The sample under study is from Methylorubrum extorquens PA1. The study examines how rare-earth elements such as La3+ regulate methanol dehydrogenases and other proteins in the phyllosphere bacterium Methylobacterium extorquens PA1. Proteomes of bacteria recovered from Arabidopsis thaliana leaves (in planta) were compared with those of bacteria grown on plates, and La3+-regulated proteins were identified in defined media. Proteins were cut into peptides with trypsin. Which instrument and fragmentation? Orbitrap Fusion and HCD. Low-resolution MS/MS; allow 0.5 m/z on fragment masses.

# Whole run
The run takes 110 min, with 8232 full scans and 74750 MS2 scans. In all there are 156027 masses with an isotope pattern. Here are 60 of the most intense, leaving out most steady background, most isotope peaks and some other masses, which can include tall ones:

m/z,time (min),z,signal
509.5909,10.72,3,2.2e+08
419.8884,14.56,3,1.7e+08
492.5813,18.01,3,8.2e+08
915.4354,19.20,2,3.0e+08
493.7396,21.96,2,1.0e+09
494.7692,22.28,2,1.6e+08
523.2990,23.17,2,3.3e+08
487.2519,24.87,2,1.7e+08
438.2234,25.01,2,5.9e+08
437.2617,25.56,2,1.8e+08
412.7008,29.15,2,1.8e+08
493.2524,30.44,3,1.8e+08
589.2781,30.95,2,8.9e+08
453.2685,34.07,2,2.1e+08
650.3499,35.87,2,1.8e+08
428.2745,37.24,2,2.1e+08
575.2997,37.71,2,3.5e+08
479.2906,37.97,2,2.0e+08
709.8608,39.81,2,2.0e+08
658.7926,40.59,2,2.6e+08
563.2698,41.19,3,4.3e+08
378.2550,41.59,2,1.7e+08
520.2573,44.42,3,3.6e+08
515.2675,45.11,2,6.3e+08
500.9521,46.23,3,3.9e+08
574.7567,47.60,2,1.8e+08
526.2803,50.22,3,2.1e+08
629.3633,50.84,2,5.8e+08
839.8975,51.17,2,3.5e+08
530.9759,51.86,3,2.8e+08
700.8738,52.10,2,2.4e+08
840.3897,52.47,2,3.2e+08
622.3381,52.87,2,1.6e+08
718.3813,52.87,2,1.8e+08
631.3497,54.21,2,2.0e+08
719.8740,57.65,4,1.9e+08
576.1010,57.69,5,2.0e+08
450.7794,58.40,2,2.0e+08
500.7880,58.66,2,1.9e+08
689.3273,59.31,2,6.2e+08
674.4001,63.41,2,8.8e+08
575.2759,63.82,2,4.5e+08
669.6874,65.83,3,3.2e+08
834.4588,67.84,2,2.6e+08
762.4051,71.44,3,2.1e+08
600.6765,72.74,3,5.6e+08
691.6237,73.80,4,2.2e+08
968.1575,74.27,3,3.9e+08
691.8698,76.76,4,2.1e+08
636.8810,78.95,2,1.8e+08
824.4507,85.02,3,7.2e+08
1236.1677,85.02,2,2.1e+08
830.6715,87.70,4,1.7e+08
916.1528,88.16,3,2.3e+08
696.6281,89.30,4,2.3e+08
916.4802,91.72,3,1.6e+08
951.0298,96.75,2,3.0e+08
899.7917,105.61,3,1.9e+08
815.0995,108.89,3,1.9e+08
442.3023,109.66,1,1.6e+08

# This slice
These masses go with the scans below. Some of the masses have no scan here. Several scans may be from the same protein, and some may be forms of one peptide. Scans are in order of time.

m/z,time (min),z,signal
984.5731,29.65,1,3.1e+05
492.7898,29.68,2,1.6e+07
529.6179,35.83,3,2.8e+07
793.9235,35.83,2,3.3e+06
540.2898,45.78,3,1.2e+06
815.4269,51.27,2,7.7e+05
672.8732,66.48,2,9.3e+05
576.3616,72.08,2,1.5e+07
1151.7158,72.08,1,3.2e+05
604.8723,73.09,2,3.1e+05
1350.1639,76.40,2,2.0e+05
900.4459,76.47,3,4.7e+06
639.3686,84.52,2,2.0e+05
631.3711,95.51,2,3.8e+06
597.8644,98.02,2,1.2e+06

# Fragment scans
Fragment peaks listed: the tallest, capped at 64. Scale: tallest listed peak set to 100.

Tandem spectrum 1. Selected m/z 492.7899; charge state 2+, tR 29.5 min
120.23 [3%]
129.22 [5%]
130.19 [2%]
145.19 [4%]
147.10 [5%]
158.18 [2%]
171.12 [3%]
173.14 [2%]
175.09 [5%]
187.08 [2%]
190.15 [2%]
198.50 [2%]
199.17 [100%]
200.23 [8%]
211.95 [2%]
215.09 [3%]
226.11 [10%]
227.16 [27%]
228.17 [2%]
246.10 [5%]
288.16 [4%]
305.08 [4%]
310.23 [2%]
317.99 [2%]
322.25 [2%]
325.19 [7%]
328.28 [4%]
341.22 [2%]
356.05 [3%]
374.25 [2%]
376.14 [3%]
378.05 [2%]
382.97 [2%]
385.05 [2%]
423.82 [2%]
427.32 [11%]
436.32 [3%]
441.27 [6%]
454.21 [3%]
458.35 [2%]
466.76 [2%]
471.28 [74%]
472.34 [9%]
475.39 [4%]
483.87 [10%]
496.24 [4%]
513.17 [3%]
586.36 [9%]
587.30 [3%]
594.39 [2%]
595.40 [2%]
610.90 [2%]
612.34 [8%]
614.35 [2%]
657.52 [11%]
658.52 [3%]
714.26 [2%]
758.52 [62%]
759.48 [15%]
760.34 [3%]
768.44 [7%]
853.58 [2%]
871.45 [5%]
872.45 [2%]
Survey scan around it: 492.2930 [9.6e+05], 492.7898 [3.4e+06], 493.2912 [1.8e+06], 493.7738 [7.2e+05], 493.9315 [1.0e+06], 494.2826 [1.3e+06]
Ion assignments: {"y1": 147.10, "a2": 199.17, "b2": 227.16, "y2": 246.10, "b3": 328.28, "y3": 374.25, "y8-H2O^2": 427.32, "y8^2": 436.32, "y4-NH3": 454.21, "y4": 471.28, "y4+i": 472.34, "prec-H2O^2": 483.87, "b5-H2O": 496.24, "y5": 586.36, "y5+i": 587.30, "y6": 657.52, "y6+i": 658.52, "y7": 758.52, "y7+i": 759.48, "y8": 871.45, "y8+i": 872.45}
Call: IITADPQVK
Posterior probability: 99%
Competing matches: none
From: Succinate--CoA ligase [ADP-forming] subunit beta (sucC, A0A1S1P7B2, Methylorubrum extorquens)

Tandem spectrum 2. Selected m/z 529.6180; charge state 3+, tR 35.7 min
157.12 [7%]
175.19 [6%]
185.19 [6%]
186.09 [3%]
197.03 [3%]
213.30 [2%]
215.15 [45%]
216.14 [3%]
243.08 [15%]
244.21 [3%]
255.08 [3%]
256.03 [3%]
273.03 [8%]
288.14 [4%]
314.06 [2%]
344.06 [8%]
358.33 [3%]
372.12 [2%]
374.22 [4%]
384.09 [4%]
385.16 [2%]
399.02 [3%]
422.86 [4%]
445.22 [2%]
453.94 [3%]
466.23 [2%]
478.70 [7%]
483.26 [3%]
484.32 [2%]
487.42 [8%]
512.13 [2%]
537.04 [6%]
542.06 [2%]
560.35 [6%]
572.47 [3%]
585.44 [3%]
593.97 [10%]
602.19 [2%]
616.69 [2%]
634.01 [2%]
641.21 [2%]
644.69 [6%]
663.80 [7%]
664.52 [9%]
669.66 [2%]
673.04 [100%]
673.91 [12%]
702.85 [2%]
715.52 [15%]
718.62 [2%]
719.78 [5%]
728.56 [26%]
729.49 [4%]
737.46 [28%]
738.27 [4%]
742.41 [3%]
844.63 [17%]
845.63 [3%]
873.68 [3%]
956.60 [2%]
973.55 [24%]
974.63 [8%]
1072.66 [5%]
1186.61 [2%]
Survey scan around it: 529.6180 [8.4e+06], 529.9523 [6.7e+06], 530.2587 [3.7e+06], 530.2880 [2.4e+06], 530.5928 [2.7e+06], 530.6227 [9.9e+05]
Ion assignments: {"y1-H2O": 157.12, "y1": 175.19, "a2": 215.15, "b2": 243.08, "y7^2": 422.86, "y8^2": 487.42, "y9^2": 537.04, "b11^2 or y10^2": 593.97, "y12^2": 673.04, "y6": 715.52, "y13-H2O^2": 728.56, "y13^2": 737.46, "y7": 844.63, "y7+i": 845.63, "y8-NH3": 956.60, "y8": 973.55, "y8+i": 974.63, "y9": 1072.66}
Call: LEGTNVEEGKEIIR
Posterior probability: 99%
Competing matches: none
From: Succinate--CoA ligase [ADP-forming] subunit beta (sucC, A0A1S1P7B2, Methylorubrum extorquens)

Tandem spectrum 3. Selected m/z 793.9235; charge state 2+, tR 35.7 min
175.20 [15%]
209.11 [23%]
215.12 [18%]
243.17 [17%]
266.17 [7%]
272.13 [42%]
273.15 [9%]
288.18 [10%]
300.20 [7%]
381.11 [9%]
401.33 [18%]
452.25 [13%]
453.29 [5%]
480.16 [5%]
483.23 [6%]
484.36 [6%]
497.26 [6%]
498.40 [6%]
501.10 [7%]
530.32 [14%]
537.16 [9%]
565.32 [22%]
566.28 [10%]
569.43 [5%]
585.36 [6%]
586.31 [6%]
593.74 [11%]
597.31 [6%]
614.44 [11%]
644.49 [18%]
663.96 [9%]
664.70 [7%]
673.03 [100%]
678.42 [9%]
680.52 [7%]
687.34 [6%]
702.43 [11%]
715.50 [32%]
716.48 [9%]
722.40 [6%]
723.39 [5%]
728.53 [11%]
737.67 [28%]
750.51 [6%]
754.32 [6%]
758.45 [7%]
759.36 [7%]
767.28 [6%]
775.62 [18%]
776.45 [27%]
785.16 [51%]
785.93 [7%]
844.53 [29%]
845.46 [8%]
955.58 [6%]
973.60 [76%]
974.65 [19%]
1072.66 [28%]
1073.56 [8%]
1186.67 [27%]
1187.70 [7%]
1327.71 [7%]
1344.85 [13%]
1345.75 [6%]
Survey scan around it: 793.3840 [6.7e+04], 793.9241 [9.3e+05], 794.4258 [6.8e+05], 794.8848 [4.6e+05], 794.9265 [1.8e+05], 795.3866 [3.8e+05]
The same neutral mass as scan 2, in a different charge state and at about the same time. Recurring here: scan 2's y1, y6, y7, y8, y9, y9^2, y12^2 and y13^2.
Ion assignments: {"y1": 175.20, "a2": 215.12, "b2": 243.17, "a3": 272.13, "y2": 288.18, "b3": 300.20, "y3 or b4": 401.33, "b5-H2O": 497.26, "b5-NH3": 498.40, "y4": 530.32, "y9^2": 537.16, "y10^2 or b11^2": 593.74, "b6-NH3": 597.31, "b6": 614.44, "y11^2": 644.49, "y12-H2O^2": 663.96, "y12^2": 673.03, "y6": 715.50, "y6+i": 716.48, "y13-H2O^2": 728.53, "y13^2": 737.67, "prec-H2O^2": 785.16, "y7": 844.53, "y7+i": 845.46, "y8-H2O": 955.58, "y8": 973.60, "y8+i": 974.65, "y9": 1072.66, "y9+i": 1073.56, "y10": 1186.67, "y10+i": 1187.70, "y12-NH3": 1327.71, "y12": 1344.85, "y12+i": 1345.75}
Call: LEGTNVEEGKEIIR
Posterior probability: 99%
Competing matches: none
From: Succinate--CoA ligase [ADP-forming] subunit beta (sucC, A0A1S1P7B2, Methylorubrum extorquens)

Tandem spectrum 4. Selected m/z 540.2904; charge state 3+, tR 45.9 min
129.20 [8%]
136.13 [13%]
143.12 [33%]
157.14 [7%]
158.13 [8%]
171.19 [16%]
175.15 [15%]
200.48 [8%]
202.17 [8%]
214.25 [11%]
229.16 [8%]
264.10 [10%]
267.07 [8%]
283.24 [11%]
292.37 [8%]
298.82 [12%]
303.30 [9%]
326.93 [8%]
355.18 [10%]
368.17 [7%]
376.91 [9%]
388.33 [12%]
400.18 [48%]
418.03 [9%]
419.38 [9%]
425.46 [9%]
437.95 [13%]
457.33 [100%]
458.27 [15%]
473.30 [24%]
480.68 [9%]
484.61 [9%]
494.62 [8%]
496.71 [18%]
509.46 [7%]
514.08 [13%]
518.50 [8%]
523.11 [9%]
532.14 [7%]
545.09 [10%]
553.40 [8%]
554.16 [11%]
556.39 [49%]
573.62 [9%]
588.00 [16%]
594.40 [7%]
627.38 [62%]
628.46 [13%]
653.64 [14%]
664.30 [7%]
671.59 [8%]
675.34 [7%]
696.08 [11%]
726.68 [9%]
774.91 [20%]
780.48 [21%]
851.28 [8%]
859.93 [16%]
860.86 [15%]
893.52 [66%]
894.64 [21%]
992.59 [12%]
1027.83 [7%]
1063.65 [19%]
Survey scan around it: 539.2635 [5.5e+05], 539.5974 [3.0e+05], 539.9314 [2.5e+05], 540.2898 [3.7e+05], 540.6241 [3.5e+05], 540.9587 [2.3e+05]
Ion assignments: -
Call: none found

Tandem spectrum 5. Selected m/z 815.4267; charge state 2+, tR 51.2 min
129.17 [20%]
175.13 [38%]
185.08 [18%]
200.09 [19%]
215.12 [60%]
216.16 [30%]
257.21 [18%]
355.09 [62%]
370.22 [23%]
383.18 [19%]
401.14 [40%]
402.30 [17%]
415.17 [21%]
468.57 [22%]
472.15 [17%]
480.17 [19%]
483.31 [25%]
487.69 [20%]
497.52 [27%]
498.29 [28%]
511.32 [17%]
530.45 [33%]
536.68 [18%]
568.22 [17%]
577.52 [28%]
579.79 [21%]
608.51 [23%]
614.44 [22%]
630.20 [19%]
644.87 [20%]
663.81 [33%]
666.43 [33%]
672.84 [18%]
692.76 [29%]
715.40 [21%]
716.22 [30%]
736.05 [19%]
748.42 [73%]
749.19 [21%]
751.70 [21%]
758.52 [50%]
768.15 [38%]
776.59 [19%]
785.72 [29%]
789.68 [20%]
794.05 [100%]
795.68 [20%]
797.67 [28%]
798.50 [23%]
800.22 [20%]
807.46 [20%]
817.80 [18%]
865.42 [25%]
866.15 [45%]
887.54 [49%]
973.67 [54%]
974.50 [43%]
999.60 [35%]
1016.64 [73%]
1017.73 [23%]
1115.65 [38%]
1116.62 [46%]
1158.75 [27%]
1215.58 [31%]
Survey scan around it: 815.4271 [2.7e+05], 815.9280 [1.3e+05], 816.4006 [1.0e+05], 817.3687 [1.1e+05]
Relative to scan 3, the neutral mass is about 43.01 Da heavier. The peaks in common include scan 3's b6, y1 and y4. Moved by the same mass: that scan's y6 to 758.52, y7 to 887.54, y8 to 1016.64, y9 to 1115.65.
Ion assignments: {"y1": 175.13, "a2": 215.12, "b4-H2O": 383.18, "b4": 401.14, "b5-NH3": 498.29, "y4": 530.45, "b6": 614.44, "a7": 715.40, "y6": 758.52, "y7": 887.54, "y8": 1016.64, "y8+i": 1017.73, "y9": 1115.65}
Call: LEGTNVEEGK[+43.0058]EIIR
Posterior probability: 90%
Competing matches: none
From: Succinate--CoA ligase [ADP-forming] subunit beta (sucC, A0A1S1P7B2, Methylorubrum extorquens)

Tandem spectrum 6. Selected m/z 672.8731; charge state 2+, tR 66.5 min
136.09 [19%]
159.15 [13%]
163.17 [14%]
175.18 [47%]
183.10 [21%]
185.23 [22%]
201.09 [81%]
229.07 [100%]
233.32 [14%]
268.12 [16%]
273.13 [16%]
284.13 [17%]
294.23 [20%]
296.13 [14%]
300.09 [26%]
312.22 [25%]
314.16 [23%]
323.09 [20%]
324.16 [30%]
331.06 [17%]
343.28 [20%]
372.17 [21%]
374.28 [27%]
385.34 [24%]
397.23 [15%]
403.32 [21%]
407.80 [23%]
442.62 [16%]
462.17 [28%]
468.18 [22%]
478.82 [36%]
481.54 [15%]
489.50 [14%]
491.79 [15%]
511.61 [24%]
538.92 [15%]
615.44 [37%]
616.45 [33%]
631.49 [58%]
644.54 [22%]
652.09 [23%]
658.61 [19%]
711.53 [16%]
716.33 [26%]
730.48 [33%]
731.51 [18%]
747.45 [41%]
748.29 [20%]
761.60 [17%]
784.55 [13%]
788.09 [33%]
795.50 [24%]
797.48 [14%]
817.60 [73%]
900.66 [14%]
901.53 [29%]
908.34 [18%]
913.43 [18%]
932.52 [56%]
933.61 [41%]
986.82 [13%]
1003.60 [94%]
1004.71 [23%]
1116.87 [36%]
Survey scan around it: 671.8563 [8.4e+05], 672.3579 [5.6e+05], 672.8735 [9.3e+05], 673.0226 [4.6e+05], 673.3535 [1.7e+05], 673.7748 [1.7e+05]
Ion assignments: {"y1": 175.18, "a2": 201.09, "b2": 229.07, "a3": 314.16, "b3-H2O": 324.16, "a4": 385.34, "b6": 615.44, "y5": 631.49, "y6": 730.48, "y6+i": 731.51, "y7": 817.60, "y8": 932.52, "y8+i": 933.61, "y9": 1003.60, "y9+i": 1004.71, "y10": 1116.87}
Call: EVIADSVELTIR
Posterior probability: 99%
Competing matches: none
From: Dihydroxy-acid dehydratase (ilvD, A0A1P8QVI2, Methylorubrum extorquens)

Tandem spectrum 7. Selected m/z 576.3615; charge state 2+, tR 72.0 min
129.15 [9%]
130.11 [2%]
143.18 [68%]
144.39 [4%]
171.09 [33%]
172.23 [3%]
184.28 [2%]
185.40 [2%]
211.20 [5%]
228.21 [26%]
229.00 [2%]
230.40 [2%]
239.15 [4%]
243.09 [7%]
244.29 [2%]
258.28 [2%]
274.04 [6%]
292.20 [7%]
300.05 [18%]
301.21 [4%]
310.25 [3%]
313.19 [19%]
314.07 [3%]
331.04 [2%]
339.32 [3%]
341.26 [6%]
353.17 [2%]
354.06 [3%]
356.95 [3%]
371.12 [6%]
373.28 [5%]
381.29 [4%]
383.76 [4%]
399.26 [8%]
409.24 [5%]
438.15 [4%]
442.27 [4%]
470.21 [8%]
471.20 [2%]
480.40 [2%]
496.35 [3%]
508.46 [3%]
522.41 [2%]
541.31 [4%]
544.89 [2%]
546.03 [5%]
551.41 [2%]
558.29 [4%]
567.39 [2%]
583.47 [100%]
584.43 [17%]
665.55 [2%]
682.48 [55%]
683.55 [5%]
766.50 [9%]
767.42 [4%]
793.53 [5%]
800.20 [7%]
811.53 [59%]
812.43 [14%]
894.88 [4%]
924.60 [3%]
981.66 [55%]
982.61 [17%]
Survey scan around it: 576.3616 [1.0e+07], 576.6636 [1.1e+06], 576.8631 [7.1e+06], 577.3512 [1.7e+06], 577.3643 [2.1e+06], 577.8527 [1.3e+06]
Ion assignments: {"a2": 143.18, "b2": 171.09, "b3": 228.21, "a4": 313.19, "b4": 341.26, "y3": 373.28, "b5": 470.21, "b5+i": 471.20, "b6-H2O": 551.41, "y5": 583.47, "y5+i": 584.43, "y6-NH3": 665.55, "y6": 682.48, "y6+i": 683.55, "y7-H2O": 793.53, "y7": 811.53, "y7+i": 812.43, "y8": 924.60, "y9": 981.66, "y9+i": 982.61}
Call: AVGLEVPLVVR
Posterior probability: 99%
Competing matches: none
From: Succinate--CoA ligase [ADP-forming] subunit beta (sucC, A0A1S1P7B2, Methylorubrum extorquens)

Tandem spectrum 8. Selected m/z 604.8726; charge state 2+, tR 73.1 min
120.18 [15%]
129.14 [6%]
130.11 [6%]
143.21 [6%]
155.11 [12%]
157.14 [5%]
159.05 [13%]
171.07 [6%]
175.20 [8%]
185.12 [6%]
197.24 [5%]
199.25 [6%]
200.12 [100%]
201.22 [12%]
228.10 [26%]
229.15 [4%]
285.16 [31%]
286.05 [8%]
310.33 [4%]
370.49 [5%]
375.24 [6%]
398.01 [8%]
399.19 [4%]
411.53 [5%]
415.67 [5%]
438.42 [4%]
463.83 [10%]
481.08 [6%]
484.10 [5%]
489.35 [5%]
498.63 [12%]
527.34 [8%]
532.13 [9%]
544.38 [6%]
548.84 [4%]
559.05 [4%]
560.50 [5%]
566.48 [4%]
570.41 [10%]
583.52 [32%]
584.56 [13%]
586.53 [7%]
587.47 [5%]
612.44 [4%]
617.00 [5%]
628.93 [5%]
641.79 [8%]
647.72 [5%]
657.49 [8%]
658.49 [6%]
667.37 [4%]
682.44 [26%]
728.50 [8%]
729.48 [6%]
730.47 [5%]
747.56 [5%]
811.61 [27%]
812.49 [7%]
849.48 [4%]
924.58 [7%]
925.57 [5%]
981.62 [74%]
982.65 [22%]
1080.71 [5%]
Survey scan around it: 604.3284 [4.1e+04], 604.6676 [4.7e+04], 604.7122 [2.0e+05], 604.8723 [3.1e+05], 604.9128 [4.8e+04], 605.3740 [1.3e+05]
Compared with scan 7, the neutral mass is about 57.02 Da heavier. The peaks in common include that scan's y5, y6, y7, y8 and y9. Shifted by that mass: that scan's b2 to 228.10, b3 to 285.16, b5 to 527.34.
Ion assignments: {"b1": 129.14, "y1-H2O": 157.14, "y1": 175.20, "a2": 200.12, "b2": 228.10, "b3": 285.16, "b5": 527.34, "y10-H2O^2": 532.13, "y5-NH3": 566.48, "y5": 583.52, "y5+i": 584.56, "y6": 682.44, "y7": 811.61, "y7+i": 812.49, "y8": 924.58, "y8+i": 925.57, "y9": 981.62, "y9+i": 982.65, "y10": 1080.71}
Call: [+57.0215]-AVGLEVPLVVR
Posterior probability: 85%
Competing matches: none
From: Succinate--CoA ligase [ADP-forming] subunit beta (sucC, A0A1S1P7B2, Methylorubrum extorquens)

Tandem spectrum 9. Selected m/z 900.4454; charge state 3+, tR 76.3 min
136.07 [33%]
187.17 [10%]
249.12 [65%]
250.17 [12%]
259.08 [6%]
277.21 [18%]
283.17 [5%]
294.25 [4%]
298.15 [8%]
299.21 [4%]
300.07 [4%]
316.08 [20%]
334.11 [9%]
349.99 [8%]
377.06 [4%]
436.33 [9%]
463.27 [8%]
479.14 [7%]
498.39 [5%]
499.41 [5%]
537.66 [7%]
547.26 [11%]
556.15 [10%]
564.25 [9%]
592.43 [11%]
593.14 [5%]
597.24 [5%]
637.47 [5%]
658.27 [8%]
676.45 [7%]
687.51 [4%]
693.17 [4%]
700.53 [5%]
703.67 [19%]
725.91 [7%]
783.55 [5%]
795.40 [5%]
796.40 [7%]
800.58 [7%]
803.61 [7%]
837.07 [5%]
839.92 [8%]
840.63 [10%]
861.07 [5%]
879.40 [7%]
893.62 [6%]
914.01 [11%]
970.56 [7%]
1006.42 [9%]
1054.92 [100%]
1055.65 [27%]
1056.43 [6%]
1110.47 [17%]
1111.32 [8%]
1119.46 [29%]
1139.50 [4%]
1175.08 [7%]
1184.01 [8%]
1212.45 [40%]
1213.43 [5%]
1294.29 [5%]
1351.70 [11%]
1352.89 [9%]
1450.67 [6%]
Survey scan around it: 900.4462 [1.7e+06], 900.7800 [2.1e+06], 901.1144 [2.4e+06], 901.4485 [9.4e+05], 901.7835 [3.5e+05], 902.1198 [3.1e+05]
Ion assignments: {"immonium Y": 136.07, "a2": 249.12, "b2": 277.21, "y2": 294.25, "b3": 334.11, "y4": 436.33, "b4": 463.27, "a5": 564.25, "b5": 592.43, "y14^2": 676.45, "b13^2 or y21^3": 703.67, "y15^2": 725.91, "y16^2": 783.55, "y8": 893.62, "y19^2": 970.56, "y20^2": 1006.42, "y21^2": 1054.92, "y22^2": 1119.46, "y24^2": 1212.45, "y14": 1351.70, "y14+i": 1352.89, "y15": 1450.67}
Call: LYGEEPANFLDVGGGASEEKVTAAFK
Posterior probability: 99%
Competing matches: none
From: Succinate--CoA ligase [ADP-forming] subunit beta (sucC, A0A1S1P7B2, Methylorubrum extorquens)

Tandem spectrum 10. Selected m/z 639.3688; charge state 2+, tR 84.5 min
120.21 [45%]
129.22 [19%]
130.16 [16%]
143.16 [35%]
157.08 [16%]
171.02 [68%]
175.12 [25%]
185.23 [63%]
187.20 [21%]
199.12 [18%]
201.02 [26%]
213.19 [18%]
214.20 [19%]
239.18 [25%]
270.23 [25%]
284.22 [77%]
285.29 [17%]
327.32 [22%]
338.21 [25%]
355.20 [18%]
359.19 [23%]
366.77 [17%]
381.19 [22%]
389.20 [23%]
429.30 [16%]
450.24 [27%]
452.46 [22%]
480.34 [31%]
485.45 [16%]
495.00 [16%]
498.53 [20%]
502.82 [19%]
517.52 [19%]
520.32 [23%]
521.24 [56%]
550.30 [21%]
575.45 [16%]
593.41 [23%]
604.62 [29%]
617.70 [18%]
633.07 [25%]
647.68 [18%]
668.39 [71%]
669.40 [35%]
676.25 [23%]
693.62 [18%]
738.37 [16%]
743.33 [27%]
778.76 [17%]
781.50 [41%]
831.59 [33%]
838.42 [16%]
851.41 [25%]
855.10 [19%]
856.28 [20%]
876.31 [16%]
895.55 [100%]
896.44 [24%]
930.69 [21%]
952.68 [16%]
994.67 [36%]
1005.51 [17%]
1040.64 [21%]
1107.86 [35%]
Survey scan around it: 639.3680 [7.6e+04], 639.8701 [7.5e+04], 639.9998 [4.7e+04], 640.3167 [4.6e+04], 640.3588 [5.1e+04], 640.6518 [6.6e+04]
Ion assignments: {"immonium F": 120.21, "y1-H2O": 129.22, "a2": 143.16, "b2": 171.02, "b3": 284.22, "a4": 355.20, "y3-H2O": 389.20, "b5-NH3": 480.34, "y5": 521.24, "b6-NH3": 593.41, "y6": 668.39, "y6+i": 669.40, "y7": 781.50, "y8": 895.55, "y8+i": 896.44, "y9": 994.67, "y10": 1107.86}
Call: GILVNIFGGIM[+15.9949]K
Posterior probability: 99%
Competing matches: none
From: Succinate--CoA ligase [ADP-forming] subunit beta (sucC, A0A1S1P7B2, Methylorubrum extorquens)

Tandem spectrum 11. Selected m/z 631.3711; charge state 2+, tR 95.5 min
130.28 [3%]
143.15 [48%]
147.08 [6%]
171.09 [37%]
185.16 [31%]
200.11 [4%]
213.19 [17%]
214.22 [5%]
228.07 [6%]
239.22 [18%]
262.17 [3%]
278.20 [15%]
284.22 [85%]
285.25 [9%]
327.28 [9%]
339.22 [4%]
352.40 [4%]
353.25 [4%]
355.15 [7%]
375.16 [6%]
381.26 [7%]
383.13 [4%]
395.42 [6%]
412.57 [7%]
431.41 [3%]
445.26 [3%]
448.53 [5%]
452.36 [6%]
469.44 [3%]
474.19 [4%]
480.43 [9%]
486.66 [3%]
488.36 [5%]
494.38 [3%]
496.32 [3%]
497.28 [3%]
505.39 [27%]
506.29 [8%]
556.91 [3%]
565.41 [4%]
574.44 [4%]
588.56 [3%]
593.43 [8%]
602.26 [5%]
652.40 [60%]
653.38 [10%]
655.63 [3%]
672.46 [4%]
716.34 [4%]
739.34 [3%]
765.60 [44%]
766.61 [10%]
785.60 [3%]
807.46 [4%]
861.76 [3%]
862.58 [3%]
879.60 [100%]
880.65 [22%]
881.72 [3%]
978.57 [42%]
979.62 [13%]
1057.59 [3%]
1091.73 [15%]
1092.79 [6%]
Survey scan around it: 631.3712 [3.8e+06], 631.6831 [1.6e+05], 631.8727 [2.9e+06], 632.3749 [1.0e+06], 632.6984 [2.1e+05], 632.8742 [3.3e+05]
Relative to scan 10, this peptide measures about 16.00 Da lighter. The peaks in common include that scan's b2 and b3. Shifted by that mass: that scan's y5 to 505.39, y6 to 652.40, y7 to 765.60, y8 to 879.60, y9 to 978.57.
Ion assignments: {"a2": 143.15, "y1": 147.08, "b2": 171.09, "y2": 278.20, "b3": 284.22, "a5": 469.44, "b5-NH3": 480.43, "y5-NH3": 488.36, "b5": 497.28, "y5": 505.39, "y5+i": 506.29, "b6-NH3": 593.43, "y6": 652.40, "y6+i": 653.38, "y7": 765.60, "y7+i": 766.61, "y8": 879.60, "y8+i": 880.65, "y9": 978.57, "y9+i": 979.62, "y10": 1091.73, "y10+i": 1092.79}
Call: GILVNIFGGIMK
Posterior probability: 99%
Competing matches: none
From: Succinate--CoA ligase [ADP-forming] subunit beta (sucC, A0A1S1P7B2, Methylorubrum extorquens)

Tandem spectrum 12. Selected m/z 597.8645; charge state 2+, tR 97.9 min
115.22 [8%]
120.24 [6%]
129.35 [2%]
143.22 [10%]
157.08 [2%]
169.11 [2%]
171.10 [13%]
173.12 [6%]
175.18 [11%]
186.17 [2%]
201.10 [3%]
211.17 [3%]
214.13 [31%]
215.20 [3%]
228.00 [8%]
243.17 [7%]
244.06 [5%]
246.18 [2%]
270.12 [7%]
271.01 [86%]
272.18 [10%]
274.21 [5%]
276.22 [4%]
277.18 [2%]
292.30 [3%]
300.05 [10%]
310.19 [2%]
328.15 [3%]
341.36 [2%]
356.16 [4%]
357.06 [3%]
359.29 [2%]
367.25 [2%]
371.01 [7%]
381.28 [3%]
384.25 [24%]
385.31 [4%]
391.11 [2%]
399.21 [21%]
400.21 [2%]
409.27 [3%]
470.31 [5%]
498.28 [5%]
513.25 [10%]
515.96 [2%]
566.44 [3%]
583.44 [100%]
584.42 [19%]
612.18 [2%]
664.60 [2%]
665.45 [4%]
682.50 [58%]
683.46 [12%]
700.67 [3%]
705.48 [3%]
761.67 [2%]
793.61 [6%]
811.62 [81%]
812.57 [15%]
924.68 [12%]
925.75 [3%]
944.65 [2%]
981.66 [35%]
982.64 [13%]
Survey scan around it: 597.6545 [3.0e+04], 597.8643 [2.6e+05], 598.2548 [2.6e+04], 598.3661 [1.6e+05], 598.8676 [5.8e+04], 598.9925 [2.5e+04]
Against scan 8, this peptide measures about 14.02 Da lighter. Recurring here: that scan's y1, y5, y6, y7, y8 and y9. Moved by the same mass: that scan's b1 to 115.22, b2 to 214.13, b3 to 271.01, b5 to 513.25.
Ion assignments: {"b1": 115.22, "y1-H2O": 157.08, "y1": 175.18, "a2": 186.17, "b2": 214.13, "a3": 243.17, "b3": 271.01, "y2": 274.21, "y5^2": 292.30, "b4": 384.25, "b4+i": 385.31, "b5": 513.25, "y5-NH3": 566.44, "y5": 583.44, "y5+i": 584.42, "y6-NH3": 665.45, "y6": 682.50, "y6+i": 683.46, "y7-H2O": 793.61, "y7": 811.62, "y7+i": 812.57, "y8": 924.68, "y8+i": 925.75, "y9": 981.66, "y9+i": 982.64}
Call: [+43.0058]-AVGLEVPLVVR
Posterior probability: 85%
Competing matches: none
From: Succinate--CoA ligase [ADP-forming] subunit beta (sucC, A0A1S1P7B2, Methylorubrum extorquens)

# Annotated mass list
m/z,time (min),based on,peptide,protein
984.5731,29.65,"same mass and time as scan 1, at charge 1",IITADPQVK,sucC
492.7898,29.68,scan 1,IITADPQVK,sucC
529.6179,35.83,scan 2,LEGTNVEEGKEIIR,sucC
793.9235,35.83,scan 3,LEGTNVEEGKEIIR,sucC
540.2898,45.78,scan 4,unknown,-
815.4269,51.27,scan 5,LEGTNVEEGK[+43.0058]EIIR,sucC
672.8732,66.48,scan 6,EVIADSVELTIR,ilvD
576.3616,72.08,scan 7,AVGLEVPLVVR,sucC
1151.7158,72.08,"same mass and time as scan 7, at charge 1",AVGLEVPLVVR,sucC
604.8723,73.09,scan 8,[+57.0215]-AVGLEVPLVVR,sucC
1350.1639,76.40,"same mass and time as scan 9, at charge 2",LYGEEPANFLDVGGGASEEKVTAAFK,sucC
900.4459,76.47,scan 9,LYGEEPANFLDVGGGASEEKVTAAFK,sucC
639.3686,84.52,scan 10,GILVNIFGGIM[+15.9949]K,sucC
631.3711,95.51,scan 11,GILVNIFGGIMK,sucC
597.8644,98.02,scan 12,[+43.0058]-AVGLEVPLVVR,sucC

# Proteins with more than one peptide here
- Scans 1, 2, 3, 5, 7, 8, 9, 10, 11 and 12: 5 peptides of Succinate--CoA ligase [ADP-forming] subunit beta (sucC, A0A1S1P7B2, Methylorubrum extorquens). These scans cover residues 288-334 and 348-372 of its 398 residues.